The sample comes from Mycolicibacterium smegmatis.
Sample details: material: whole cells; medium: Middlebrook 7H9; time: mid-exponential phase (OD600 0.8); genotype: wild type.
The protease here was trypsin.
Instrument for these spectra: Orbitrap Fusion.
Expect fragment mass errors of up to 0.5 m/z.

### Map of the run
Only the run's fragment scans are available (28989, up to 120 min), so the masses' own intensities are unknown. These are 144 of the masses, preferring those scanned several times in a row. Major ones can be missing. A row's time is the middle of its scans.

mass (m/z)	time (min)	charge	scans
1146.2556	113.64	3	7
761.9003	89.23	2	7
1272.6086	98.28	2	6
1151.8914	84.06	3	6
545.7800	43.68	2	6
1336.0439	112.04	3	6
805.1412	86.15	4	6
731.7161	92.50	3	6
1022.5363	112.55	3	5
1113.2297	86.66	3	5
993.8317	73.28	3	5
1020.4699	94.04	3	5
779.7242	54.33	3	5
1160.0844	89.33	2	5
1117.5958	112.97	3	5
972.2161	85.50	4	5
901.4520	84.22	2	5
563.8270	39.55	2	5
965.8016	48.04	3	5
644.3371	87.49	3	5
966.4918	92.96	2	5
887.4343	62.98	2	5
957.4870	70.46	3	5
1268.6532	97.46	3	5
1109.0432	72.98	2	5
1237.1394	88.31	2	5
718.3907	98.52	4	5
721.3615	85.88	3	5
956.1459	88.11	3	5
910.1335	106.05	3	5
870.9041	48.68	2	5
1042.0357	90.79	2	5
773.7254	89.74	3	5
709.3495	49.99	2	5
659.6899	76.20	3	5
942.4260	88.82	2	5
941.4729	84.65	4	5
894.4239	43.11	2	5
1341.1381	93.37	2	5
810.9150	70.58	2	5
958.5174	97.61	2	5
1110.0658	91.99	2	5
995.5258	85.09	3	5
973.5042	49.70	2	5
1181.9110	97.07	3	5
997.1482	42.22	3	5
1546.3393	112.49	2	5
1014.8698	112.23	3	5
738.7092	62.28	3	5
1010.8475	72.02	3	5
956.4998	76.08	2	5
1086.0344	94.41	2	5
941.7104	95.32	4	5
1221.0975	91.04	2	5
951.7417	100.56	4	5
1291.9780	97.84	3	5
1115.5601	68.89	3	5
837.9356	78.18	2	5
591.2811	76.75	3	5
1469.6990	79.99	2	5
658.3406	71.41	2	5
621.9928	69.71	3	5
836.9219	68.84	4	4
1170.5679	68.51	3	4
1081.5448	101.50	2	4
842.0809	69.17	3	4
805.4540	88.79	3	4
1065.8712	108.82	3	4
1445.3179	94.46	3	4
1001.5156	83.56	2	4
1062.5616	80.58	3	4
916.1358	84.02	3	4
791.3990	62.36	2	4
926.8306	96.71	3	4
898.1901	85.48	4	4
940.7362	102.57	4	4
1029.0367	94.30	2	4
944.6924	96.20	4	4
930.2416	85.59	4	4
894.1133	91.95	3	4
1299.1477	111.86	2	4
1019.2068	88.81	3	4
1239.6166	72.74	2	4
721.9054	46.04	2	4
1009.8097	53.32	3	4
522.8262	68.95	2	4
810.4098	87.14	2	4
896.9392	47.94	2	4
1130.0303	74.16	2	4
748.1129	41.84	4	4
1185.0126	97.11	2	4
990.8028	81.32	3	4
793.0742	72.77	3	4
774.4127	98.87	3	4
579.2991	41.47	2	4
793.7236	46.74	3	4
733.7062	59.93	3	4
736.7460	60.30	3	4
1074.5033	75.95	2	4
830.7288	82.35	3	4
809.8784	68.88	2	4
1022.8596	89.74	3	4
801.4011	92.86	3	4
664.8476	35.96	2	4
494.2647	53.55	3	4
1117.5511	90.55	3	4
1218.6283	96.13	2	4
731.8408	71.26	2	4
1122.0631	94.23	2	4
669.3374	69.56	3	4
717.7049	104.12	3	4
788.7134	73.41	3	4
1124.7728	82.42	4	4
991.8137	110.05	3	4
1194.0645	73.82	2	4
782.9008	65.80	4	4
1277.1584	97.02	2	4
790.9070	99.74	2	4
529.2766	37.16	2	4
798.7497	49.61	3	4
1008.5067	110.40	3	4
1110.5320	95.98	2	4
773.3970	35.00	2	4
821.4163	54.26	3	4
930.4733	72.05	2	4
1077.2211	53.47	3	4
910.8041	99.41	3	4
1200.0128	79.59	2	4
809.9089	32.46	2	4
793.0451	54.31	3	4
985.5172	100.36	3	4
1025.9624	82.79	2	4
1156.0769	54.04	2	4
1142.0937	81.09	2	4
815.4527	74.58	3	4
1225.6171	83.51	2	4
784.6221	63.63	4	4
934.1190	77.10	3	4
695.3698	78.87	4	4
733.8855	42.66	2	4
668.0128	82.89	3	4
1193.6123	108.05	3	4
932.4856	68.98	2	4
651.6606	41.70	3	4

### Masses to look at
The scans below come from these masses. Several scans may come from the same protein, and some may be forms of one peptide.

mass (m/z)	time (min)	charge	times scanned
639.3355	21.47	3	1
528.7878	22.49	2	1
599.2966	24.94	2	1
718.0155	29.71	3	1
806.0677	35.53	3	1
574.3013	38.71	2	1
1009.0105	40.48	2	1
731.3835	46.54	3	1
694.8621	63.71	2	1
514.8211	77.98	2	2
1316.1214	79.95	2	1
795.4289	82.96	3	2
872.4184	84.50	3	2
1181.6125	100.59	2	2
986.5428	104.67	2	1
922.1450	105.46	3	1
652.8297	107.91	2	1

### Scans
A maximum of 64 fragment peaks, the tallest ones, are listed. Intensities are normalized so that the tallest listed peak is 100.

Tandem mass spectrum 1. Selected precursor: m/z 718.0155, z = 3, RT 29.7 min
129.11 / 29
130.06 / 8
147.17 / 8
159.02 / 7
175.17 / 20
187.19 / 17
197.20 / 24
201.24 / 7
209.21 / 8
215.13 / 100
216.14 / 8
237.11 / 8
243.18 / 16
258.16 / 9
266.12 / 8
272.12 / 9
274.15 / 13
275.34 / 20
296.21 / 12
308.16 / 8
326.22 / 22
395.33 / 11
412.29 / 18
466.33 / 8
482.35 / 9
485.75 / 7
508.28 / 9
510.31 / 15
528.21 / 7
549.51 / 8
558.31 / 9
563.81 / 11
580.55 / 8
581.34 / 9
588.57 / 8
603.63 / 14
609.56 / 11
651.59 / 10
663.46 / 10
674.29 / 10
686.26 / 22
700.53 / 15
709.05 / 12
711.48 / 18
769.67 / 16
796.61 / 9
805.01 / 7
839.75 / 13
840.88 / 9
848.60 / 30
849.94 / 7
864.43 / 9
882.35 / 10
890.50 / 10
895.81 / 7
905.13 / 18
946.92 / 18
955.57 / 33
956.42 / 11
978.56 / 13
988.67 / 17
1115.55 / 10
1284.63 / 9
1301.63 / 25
Ranking:
1. EITLSAHVWHNAEHDHQK - 99%
Peak assignments: 129.11 [y1-H2O] | 147.17 [y1] | 159.02 [imm W] | 215.13 [a2] | 243.18 [b2] | 258.16 [y2-NH3] | 275.34 [y2] | 308.16 [b6^2] | 326.22 [b3-H2O] | 412.29 [y3] | 510.31 [y4-NH3 or b9-H2O^2] | 558.31 [y9^2] | 651.59 [y10^2] | 769.67 [y12^2] | 848.60 [y14^2] | 864.43 [y7] | 905.13 [y15^2] | 955.57 [y16^2] | 978.56 [y8] | 1115.55 [y9] | 1284.63 [y10-NH3] | 1301.63 [y10]

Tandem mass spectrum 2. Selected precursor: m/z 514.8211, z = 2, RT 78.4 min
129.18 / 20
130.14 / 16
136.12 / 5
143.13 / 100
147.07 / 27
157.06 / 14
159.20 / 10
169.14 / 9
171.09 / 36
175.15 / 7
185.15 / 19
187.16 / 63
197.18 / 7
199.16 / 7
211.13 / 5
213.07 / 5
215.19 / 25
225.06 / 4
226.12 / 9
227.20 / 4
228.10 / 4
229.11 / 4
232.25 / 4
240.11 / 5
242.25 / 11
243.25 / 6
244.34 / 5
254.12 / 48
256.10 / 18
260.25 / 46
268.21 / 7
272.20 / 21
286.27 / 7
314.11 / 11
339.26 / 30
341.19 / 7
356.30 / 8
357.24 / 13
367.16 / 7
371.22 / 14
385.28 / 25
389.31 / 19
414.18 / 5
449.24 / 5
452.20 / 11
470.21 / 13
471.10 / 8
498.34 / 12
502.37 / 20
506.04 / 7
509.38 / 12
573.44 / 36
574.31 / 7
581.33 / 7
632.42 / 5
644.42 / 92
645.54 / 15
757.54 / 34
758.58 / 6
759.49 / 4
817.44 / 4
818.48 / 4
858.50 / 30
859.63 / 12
Ranking:
1. GLTLAALELK - 99%
Peak assignments: 129.18 [y1-H2O] | 143.13 [a2] | 147.07 [y1] | 171.09 [b2] | 242.25 [y2-H2O] | 254.12 [b3-H2O] | 260.25 [y2] | 272.20 [b3] | 357.24 [a4] | 371.22 [y3-H2O] | 385.28 [b4] | 389.31 [y3] | 502.37 [y4] | 506.04 [p-H2O^2] | 509.38 [b6-H2O] | 573.44 [y5] | 574.31 [y5 iso1] | 644.42 [y6] | 645.54 [y6 iso1] | 757.54 [y7] | 758.58 [y7 iso1] | 858.50 [y8] | 859.63 [y8 iso1]

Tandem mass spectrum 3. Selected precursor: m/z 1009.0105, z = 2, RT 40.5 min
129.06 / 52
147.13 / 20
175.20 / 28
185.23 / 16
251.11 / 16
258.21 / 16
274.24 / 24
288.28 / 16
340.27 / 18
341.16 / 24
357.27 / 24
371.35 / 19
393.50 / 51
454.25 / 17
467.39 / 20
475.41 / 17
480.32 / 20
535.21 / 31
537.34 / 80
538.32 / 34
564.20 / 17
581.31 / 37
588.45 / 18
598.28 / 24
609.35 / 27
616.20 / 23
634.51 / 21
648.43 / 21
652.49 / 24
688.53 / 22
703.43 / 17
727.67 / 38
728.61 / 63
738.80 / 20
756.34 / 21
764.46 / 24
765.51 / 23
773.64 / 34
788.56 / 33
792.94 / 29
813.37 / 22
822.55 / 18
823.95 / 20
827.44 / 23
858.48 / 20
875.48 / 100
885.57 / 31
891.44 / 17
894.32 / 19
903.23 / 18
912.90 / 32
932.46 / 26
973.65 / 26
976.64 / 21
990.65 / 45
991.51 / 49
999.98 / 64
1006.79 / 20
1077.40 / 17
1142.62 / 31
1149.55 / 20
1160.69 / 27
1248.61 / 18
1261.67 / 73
Ranking:
1. AGEITHFTGIDSPYQRPK - 99%
Peak assignments: 129.06 [b2] | 147.13 [y1] | 258.21 [b3] | 371.35 [b4] | 454.25 [b5-H2O] | 609.35 [b6] | 756.34 [b7] | 773.64 [y13^2] | 788.56 [y6] | 823.95 [y14^2] | 858.48 [y7-NH3] | 875.48 [y7] | 973.65 [y17^2] | 990.65 [y8] | 999.98 [p-H2O^2] | 1142.62 [b11] | 1160.69 [y10] | 1261.67 [y11]

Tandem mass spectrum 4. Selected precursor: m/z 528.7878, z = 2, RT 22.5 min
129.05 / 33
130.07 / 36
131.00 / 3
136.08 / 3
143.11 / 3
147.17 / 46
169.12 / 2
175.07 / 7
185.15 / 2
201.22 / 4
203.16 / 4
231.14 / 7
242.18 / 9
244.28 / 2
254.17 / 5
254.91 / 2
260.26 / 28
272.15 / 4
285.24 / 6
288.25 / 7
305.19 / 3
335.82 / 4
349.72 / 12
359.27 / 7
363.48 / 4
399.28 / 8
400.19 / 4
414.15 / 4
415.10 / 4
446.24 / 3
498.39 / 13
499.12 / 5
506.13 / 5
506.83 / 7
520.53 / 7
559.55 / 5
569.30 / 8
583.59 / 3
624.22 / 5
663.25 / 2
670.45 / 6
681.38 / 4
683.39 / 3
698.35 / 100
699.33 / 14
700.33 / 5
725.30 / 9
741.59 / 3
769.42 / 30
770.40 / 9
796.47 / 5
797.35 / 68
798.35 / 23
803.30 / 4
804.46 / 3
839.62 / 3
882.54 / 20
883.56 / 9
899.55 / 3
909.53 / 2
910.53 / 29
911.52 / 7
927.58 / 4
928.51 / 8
Ranking:
1. PREDAEVLK - 99%
Peak assignments: 129.05 [y1-H2O] | 147.17 [y1] | 242.18 [y2-H2O] | 254.17 [b2] | 260.26 [y2] | 349.72 [b6^2] | 359.27 [y3] | 498.39 [b4] | 569.30 [b5] | 681.38 [b6-NH3] | 698.35 [b6] | 699.33 [b6 iso1] | 769.42 [a7] | 797.35 [b7] | 798.35 [b7 iso1] | 882.54 [a8] | 910.53 [b8] | 911.52 [b8 iso1]

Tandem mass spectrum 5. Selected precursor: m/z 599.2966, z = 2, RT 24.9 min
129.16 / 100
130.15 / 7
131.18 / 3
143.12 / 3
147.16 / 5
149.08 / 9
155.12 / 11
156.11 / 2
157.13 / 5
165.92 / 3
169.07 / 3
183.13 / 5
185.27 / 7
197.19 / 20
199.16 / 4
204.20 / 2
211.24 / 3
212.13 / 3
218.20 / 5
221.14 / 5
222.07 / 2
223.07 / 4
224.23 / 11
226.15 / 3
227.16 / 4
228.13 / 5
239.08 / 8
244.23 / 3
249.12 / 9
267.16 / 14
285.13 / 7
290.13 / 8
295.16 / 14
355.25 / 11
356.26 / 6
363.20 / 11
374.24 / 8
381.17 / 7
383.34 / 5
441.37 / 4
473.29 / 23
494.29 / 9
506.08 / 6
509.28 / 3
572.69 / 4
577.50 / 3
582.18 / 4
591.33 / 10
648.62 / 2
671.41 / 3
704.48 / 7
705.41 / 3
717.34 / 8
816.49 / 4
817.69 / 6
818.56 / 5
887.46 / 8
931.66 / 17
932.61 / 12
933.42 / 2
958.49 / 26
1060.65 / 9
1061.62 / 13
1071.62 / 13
Ranking:
1. HENLITAEDR - 99%
Peak assignments: 157.13 [y1-H2O] | 239.08 [a2] | 249.12 [b2-H2O] | 267.16 [b2] | 290.13 [y2] | 363.20 [b3-H2O] | 381.17 [b3] | 473.29 [y4-NH3] | 494.29 [b4] | 591.33 [y5] | 704.48 [y6] | 705.41 [y6 iso1] | 931.66 [y8] | 932.61 [y8 iso1] | 1060.65 [y9]

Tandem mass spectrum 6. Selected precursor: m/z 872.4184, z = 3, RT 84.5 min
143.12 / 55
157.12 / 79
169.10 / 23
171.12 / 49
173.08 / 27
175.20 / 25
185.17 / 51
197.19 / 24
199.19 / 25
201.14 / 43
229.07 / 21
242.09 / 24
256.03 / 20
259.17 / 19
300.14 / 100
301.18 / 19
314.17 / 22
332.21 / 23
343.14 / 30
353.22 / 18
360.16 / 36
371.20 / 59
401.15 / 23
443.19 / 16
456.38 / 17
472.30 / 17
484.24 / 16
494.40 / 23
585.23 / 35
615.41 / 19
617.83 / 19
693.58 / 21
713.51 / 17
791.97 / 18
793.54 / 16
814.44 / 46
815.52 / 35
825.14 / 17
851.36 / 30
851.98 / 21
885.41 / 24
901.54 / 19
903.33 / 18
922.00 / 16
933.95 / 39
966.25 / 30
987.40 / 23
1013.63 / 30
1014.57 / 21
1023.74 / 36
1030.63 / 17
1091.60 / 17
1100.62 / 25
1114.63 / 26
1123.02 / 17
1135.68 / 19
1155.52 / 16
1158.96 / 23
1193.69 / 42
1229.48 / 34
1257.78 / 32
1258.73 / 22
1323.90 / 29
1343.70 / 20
Ranking:
1. ALDALDTDVPVYLENTAGGDHAMAR - 99%
Peak assignments: 157.12 [a2 or y1-H2O] | 175.20 [y1] | 185.17 [b2] | 229.07 [y2-NH3] | 300.14 [b3] | 353.22 [b4-H2O] | 371.20 [b4] | 443.19 [y9^2] | 484.24 [b5] | 585.23 [y5] | 615.41 [y12^2] | 814.44 [y8] | 851.36 [y16^2] | 885.41 [y9] | 1100.62 [y11] | 1123.02 [y21^2] | 1158.96 [y22^2] | 1229.48 [y12]

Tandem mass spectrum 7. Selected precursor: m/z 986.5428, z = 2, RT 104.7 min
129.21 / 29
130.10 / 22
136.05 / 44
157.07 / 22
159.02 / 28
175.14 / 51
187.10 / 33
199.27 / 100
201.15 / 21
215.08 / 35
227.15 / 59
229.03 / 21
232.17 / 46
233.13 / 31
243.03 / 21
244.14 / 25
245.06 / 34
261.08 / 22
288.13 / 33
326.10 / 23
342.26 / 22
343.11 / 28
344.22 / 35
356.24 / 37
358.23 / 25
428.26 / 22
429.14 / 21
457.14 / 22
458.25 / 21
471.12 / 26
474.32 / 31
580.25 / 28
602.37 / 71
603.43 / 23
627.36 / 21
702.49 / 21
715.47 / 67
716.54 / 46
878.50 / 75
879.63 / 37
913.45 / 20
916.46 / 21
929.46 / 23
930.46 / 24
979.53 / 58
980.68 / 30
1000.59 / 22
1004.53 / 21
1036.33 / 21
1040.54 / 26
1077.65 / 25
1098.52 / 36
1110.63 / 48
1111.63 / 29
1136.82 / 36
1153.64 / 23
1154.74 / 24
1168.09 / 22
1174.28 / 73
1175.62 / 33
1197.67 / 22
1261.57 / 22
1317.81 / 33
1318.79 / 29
Ranking:
1. ILEIGEGTTEVQLMLIGR - 99%
Peak assignments: 157.07 [y1-H2O] | 175.14 [y1] | 199.27 [a2] | 227.15 [b2] | 232.17 [y2] | 356.24 [b3] | 580.25 [y10^2] | 627.36 [a6] | 702.49 [y6] | 929.46 [y8] | 1317.81 [y12] | 1318.79 [y12 iso1]

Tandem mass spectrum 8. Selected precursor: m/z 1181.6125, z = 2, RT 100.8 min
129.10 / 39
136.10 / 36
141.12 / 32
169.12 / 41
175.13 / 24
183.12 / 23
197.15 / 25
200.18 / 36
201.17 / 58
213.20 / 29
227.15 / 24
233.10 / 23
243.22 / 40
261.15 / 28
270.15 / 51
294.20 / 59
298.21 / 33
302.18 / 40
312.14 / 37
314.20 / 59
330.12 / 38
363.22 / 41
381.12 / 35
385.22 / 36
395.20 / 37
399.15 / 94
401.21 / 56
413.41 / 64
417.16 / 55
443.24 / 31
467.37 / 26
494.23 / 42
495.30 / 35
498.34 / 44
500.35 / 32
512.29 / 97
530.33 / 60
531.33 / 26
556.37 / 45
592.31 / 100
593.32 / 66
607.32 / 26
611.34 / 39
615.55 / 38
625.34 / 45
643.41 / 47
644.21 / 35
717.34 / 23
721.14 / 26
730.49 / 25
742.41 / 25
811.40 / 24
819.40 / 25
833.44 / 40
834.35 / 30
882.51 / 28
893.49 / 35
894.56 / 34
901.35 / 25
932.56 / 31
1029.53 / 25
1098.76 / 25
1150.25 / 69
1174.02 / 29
Ranking:
1. EISSILVPVPTEGFTAEPAYNK - 99%
Peak assignments: 129.10 [y1-H2O] | 136.10 [imm Y] | 243.22 [b2] | 261.15 [y2] | 302.18 [a3] | 312.14 [b3-H2O] | 330.12 [b3] | 417.16 [b4] | 495.30 [y4] | 512.29 [b5-H2O] | 530.33 [b5] | 531.33 [b5 iso1] | 592.31 [y5] | 643.41 [b6] | 742.41 [b7] | 893.49 [y8]

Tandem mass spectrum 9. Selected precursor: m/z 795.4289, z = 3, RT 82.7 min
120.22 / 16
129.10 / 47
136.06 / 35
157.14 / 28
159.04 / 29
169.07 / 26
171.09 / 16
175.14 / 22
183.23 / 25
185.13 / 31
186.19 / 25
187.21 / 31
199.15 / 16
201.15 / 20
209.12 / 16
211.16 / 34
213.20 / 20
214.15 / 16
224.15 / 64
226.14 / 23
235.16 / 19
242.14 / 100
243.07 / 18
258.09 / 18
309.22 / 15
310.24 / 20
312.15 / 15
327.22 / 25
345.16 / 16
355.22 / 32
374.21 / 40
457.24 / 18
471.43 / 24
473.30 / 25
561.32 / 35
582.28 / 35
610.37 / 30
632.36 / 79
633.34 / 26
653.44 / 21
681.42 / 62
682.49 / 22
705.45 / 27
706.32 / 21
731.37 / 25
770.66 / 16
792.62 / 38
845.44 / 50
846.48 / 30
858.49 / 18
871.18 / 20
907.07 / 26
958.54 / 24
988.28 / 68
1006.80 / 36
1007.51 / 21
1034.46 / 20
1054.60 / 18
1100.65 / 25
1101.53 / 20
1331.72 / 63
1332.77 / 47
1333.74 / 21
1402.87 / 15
Ranking:
1. ASTIPLYVHAPYLINVASANNR - 99%
Peak assignments: 136.06 [imm Y] | 157.14 [y1-H2O] | 159.04 [b2] | 175.14 [y1] | 187.21 [b4^2] | 242.14 [b3-H2O] | 355.22 [b4-H2O] | 457.24 [y4-NH3] | 561.32 [y5] | 632.36 [y6] | 633.34 [y6 iso1] | 731.37 [y7] | 770.66 [y14^2 or b14^2] | 845.44 [y8 or b8] | 958.54 [y9] | 1006.80 [y18^2] | 1331.72 [y12] | 1332.77 [y12 iso1] | 1402.87 [y13]

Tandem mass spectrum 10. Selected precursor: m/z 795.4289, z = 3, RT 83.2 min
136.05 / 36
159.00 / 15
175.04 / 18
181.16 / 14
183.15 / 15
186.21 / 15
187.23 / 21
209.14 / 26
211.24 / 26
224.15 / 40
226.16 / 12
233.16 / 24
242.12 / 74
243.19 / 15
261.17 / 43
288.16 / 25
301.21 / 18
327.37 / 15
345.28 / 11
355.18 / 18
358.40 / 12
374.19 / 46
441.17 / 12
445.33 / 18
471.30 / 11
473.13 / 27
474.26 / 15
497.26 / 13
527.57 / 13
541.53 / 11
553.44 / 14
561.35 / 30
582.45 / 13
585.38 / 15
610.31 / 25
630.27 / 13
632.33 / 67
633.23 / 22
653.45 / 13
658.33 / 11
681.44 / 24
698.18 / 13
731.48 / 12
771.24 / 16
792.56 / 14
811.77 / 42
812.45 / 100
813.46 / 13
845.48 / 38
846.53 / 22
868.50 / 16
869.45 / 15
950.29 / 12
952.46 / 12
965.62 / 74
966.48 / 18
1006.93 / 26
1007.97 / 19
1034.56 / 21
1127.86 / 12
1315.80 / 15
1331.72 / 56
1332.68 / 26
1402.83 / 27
Same precursor as scan 9 and at about the same time. Shared peaks include scan 9's b2, y1, y5, y6, y7, y12, y13 and y18^2.
Ranking:
1. ASTIPLYVHAPYLINVASANNR - 90%
Peak assignments: 136.05 [imm Y] | 159.00 [b2] | 175.04 [y1] | 242.12 [b3-H2O] | 345.28 [a4] | 355.18 [b4-H2O] | 474.26 [y4] | 527.57 [b10^2] | 561.35 [y5] | 632.33 [y6] | 633.23 [y6 iso1] | 731.48 [y7] | 845.48 [y8 or b8] | 1006.93 [y18^2] | 1331.72 [y12] | 1332.68 [y12 iso1] | 1402.83 [y13]

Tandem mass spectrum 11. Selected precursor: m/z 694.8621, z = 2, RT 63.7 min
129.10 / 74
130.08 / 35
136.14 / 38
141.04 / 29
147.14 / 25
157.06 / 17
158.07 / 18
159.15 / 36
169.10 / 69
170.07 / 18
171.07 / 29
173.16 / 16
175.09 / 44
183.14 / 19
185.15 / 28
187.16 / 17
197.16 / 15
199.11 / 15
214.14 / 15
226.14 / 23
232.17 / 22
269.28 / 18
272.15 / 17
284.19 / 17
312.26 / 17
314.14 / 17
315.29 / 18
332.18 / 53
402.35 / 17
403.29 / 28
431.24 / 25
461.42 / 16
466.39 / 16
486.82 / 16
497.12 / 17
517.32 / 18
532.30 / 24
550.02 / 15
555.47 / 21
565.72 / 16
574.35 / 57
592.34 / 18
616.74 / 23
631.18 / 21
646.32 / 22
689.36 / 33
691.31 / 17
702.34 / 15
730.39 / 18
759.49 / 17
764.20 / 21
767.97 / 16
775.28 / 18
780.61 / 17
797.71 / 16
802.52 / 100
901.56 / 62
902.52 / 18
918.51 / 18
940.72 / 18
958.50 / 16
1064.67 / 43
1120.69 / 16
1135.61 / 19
Ranking:
1. GVPAYVLDGDNLR - 99%
Peak assignments: 129.10 [a2] | 136.14 [imm Y] | 175.09 [y1] | 226.14 [a3] | 402.35 [y3] | 517.32 [y4] | 574.35 [y5] | 689.36 [y6] | 802.52 [y7] | 901.56 [y8] | 902.52 [y8 iso1] | 1064.67 [y9] | 1135.61 [y10]

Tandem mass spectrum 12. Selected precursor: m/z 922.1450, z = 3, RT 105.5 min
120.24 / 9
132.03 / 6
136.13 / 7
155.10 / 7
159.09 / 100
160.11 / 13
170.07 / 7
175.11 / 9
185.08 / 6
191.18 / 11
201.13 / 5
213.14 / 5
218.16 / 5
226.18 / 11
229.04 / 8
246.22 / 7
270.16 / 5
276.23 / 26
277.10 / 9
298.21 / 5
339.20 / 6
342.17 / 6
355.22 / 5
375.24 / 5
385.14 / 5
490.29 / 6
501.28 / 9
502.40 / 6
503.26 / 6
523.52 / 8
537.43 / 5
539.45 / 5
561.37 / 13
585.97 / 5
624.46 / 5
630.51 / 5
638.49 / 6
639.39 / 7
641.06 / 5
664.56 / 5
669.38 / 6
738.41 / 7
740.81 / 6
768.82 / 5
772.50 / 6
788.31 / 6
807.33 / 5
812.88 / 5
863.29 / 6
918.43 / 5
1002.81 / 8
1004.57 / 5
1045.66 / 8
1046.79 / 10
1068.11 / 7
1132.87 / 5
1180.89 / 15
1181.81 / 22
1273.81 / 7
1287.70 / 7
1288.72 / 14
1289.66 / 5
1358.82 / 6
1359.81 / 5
Ranking:
1. AFWPGALSLVVHQAPSLQWDLGDTR - 99%
Peak assignments: 120.24 [imm F] | 159.09 [imm W] | 175.11 [y1] | 191.18 [a2] | 201.13 [b2-H2O] | 276.23 [y2] | 561.37 [y5] | 630.51 [b6] | 1002.81 [y18-H2O^2] | 1068.11 [y19^2] | 1180.89 [y22^2] | 1273.81 [y23^2] | 1287.70 [y11] | 1358.82 [y12] | 1359.81 [y12 iso1]

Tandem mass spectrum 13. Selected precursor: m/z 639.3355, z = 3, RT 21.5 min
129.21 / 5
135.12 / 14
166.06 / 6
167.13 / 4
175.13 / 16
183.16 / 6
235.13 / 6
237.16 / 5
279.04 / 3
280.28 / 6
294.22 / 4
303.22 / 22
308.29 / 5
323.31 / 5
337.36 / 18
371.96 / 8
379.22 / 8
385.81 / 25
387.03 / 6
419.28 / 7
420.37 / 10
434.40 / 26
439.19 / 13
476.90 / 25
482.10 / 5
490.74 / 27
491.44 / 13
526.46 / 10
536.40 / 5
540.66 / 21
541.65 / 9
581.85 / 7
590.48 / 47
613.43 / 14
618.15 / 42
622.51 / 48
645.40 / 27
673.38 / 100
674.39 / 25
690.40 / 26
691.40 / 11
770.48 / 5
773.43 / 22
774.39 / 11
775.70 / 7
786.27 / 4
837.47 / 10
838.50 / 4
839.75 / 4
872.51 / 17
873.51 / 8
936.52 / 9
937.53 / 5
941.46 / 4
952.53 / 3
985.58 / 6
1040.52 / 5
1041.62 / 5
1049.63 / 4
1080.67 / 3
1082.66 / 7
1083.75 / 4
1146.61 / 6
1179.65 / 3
Ranking:
1. GPQRPHPPIVM[+15.9949]GGSGEKR - 99%
Peak assignments: 175.13 [y1] | 303.22 [y2] | 337.36 [b6^2] | 385.81 [b7^2] | 419.28 [y8^2] | 434.40 [b8^2] | 439.19 [b4] | 476.90 [b14^3] | 490.74 [b9^2] | 536.40 [b5] | 540.66 [b10^2] | 613.43 [y12-H2O^2] | 622.51 [y12^2] | 645.40 [a6] | 673.38 [b6] | 674.39 [b6 iso1] | 690.40 [y7] | 691.40 [y7 iso1] | 770.48 [b7] | 837.47 [y8] | 838.50 [y8 iso1] | 872.51 [y16-H2O^2] | 936.52 [y9] | 937.53 [y9 iso1] | 1049.63 [y10] | 1146.61 [y11]

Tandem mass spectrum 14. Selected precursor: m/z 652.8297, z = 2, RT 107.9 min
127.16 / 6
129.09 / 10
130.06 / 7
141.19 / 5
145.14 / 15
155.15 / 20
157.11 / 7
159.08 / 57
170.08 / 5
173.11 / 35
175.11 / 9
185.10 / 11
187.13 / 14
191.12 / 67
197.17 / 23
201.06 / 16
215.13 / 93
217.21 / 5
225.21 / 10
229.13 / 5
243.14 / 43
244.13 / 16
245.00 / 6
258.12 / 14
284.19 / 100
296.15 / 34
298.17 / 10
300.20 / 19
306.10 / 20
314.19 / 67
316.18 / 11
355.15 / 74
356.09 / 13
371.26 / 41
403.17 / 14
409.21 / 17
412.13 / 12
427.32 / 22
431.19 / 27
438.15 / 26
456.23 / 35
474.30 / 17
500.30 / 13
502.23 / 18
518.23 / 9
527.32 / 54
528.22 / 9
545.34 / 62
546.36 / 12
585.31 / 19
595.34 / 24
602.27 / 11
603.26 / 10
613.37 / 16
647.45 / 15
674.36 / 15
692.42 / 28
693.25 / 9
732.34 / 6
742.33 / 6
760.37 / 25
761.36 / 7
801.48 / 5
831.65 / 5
Ranking:
1. EIALWFPGEATA - 99%
Peak assignments: 159.08 [imm W] | 173.11 [y2-H2O] | 191.12 [y2] | 215.13 [a2] | 225.21 [b2-H2O] | 243.14 [b2] | 296.15 [b3-H2O] | 314.19 [b3] | 409.21 [b4-H2O] | 427.32 [b4] | 545.34 [y6] | 546.36 [y6 iso1] | 585.31 [a5] | 595.34 [b5-H2O] | 613.37 [b5] | 674.36 [y7-H2O] | 692.42 [y7] | 693.25 [y7 iso1] | 732.34 [a6] | 742.33 [b6-H2O] | 760.37 [b6] | 761.36 [b6 iso1]

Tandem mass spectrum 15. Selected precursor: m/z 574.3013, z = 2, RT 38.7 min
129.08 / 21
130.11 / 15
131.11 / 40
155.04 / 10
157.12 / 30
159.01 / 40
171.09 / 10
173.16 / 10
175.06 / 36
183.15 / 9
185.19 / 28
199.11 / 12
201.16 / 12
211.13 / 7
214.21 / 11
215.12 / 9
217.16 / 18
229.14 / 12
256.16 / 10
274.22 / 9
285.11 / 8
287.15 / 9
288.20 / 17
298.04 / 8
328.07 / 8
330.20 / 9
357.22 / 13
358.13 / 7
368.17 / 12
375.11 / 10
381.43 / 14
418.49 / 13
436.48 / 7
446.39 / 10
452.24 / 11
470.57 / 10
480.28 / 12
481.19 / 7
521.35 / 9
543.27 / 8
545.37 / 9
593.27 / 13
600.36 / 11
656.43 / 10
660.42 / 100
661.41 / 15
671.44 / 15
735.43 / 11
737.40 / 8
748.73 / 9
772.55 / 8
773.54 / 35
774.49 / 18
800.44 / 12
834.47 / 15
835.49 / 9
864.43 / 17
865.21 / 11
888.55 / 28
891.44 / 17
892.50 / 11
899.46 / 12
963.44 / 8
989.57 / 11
Ranking:
1. SATDLSPTSLR - 99%
Peak assignments: 131.11 [a2] | 157.12 [y1-H2O] | 159.01 [b2] | 175.06 [y1] | 288.20 [y2] | 357.22 [b4-H2O or y3-H2O] | 375.11 [b4] | 660.42 [y6] | 661.41 [y6 iso1] | 773.54 [y7] | 774.49 [y7 iso1] | 888.55 [y8] | 989.57 [y9]

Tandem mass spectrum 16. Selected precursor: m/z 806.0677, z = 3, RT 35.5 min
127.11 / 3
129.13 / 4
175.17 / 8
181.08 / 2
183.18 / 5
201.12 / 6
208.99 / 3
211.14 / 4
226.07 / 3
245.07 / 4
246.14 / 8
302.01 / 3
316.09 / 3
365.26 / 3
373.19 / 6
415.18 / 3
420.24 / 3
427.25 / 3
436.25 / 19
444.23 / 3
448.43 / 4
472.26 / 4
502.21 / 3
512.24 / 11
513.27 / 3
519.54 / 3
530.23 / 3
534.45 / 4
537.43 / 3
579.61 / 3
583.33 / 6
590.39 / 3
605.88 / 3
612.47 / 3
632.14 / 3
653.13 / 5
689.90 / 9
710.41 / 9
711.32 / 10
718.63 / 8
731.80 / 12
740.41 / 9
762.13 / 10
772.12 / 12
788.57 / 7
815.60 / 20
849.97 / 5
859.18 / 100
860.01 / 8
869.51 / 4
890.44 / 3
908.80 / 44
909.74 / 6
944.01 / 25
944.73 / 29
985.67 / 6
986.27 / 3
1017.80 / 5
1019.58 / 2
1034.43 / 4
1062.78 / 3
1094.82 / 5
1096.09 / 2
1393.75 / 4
Ranking:
1. EVGPM[+15.9949]AVSSANISGRPAAGTATEAR - 90%
Peak assignments: 175.17 [y1] | 201.12 [a2] | 211.14 [b2-H2O] | 246.14 [y2] | 365.26 [b4-H2O] | 512.24 [b5-H2O] | 513.27 [b5-H2O iso1] | 579.61 [y12^2] | 583.33 [b6-H2O] | 711.32 [y22^3] | 772.12 [y16^2] | 815.60 [y17^2] | 859.18 [y18^2] | 908.80 [y19^2] | 944.01 [y20^2] | 1017.80 [y21^2] | 1094.82 [y23^2]

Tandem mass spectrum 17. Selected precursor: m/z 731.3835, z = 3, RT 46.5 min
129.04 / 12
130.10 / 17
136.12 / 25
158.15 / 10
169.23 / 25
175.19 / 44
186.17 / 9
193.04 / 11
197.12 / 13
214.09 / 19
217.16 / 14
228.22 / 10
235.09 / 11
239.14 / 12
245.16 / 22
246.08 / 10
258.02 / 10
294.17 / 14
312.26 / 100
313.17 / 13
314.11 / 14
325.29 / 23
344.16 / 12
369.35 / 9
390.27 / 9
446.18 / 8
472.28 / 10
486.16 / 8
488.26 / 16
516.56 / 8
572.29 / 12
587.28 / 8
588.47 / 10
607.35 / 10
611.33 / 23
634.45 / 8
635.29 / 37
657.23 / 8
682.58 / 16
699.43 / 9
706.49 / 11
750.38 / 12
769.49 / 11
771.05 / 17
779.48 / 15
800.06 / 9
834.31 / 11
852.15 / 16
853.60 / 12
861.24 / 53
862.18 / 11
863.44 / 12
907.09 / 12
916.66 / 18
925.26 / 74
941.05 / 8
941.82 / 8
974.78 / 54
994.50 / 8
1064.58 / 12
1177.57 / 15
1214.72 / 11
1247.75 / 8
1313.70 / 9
Ranking:
1. FPVQYVIRPQTLDHADHR - 99%
Peak assignments: 136.12 [imm Y] | 158.15 [y1-NH3] | 175.19 [y1] | 214.09 [y3^2] | 217.16 [a2] | 245.16 [b2] | 294.17 [y2-H2O] | 312.26 [y2] | 344.16 [b3] | 472.28 [b4] | 607.35 [a5] | 635.29 [y5] | 682.58 [y17^3] | 750.38 [y6] | 779.48 [y13^2 or b13^2] | 852.15 [y14-H2O^2] | 861.24 [y14^2] | 863.44 [y7] | 925.26 [y15^2] | 941.05 [b16^2] | 974.78 [y16^2]

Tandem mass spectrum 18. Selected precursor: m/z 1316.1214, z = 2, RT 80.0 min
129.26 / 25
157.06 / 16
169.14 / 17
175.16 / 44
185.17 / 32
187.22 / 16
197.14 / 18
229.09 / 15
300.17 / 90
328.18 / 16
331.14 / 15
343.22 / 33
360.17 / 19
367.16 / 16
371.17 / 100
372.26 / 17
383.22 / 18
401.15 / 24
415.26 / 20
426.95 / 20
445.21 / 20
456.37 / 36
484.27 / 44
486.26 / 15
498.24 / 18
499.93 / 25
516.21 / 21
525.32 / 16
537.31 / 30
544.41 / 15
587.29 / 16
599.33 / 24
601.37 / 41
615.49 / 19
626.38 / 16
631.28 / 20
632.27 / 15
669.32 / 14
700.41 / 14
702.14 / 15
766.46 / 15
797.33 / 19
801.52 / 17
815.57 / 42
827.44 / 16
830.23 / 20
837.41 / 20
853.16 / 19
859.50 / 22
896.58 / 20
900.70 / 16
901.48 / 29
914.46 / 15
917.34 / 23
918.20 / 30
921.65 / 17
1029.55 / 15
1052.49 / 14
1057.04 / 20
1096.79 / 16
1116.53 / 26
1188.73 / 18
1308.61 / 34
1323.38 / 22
Compared with scan 6, this peptide measures about 15.99 Da heavier. Recurring here: scan 6's b2, b3, b4, b5 and y1. Shifted by that mass, divided by the ion's charge: scan 6's y5 to 601.37, y9 to 901.48, y11 to 1116.53, y16^2 to 859.50.
Ranking:
1. ALDALDTDVPVYLENTAGGDHAM[+15.9949]AR - 99%
Peak assignments: 157.06 [y1-H2O or a2] | 175.16 [y1] | 185.17 [b2] | 300.17 [b3] | 343.22 [a4] | 371.17 [b4] | 372.26 [b4 iso1] | 456.37 [a5] | 484.27 [b5] | 599.33 [b6] | 601.37 [y5] | 700.41 [b7] | 797.33 [b8-H2O] | 815.57 [b8] | 859.50 [y16^2] | 901.48 [y9] | 914.46 [b9] | 1116.53 [y11]

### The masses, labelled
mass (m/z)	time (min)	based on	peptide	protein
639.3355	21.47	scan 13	GPQRPHPPIVM[+15.9949]GGSGEKR	Luciferase-like protein (I7FLS4)
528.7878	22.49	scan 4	PREDAEVLK	Endonuclease IV (A0QS81)
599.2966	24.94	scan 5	HENLITAEDR	cysNC
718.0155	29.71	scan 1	EITLSAHVWHNAEHDHQK	Luciferase-like protein (I7FLS4)
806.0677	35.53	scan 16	EVGPM[+15.9949]AVSSANISGRPAAGTATEAR	L-threonylcarbamoyladenylate synthase (I7FIS1)
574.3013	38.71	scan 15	SATDLSPTSLR	NADH-fmn oxidoreductase (A0QPJ0)
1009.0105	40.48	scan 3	AGEITHFTGIDSPYQRPK	cysNC
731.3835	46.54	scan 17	FPVQYVIRPQTLDHADHR	cysNC
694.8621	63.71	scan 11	GVPAYVLDGDNLR	cysNC
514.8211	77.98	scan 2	GLTLAALELK	ndk
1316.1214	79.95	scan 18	ALDALDTDVPVYLENTAGGDHAM[+15.9949]AR	Endonuclease IV (A0QS81)
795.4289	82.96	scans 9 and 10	ASTIPLYVHAPYLINVASANNR	Endonuclease IV (A0QS81)
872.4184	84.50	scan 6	ALDALDTDVPVYLENTAGGDHAMAR	Endonuclease IV (A0QS81)
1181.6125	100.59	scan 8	EISSILVPVPTEGFTAEPAYNK	Acyl-CoA dehydrogenase FadE19 (I7GDZ5)
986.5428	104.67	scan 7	ILEIGEGTTEVQLMLIGR	Acyl-CoA dehydrogenase FadE19 (I7GDZ5)
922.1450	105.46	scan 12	AFWPGALSLVVHQAPSLQWDLGDTR	L-threonylcarbamoyladenylate synthase (I7FIS1)
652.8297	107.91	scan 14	EIALWFPGEATA	ndk

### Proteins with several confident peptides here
- Scans 1 and 13: 2 peptides of Luciferase-like protein (MSMEI_3215, I7FLS4). These scans cover residues 163-180 and 222-239 of its 286 residues.
- Scans 2 and 14: 2 peptides of Nucleoside diphosphate kinase (ndk, O85501). These scans cover residues 30-39 and 128-139 of its 139 residues.
- Scans 3, 5, 11 and 17: 4 peptides of Multifunctional fusion protein (cysNC, A0R241). These scans cover residues 225-242, 433-442, 474-486 and 573-590 of its 617 residues.
- Scans 4, 6, 9, 10 and 18: 3 peptides of Endonuclease IV (MSMEG_1383, A0QS81). These scans cover residues 39-69 and 115-139 of its 250 residues.
- Scans 7 and 8: 2 peptides of Acyl-CoA dehydrogenase FadE19 (MSMEI_4598, I7GDZ5). These scans cover residues 188-209 and 366-383 of its 387 residues.
- Scans 12 and 16: 2 peptides of L-threonylcarbamoyladenylate synthase (MSMEI_4820, I7FIS1). These scans cover residues 92-116 and 135-159 of its 221 residues.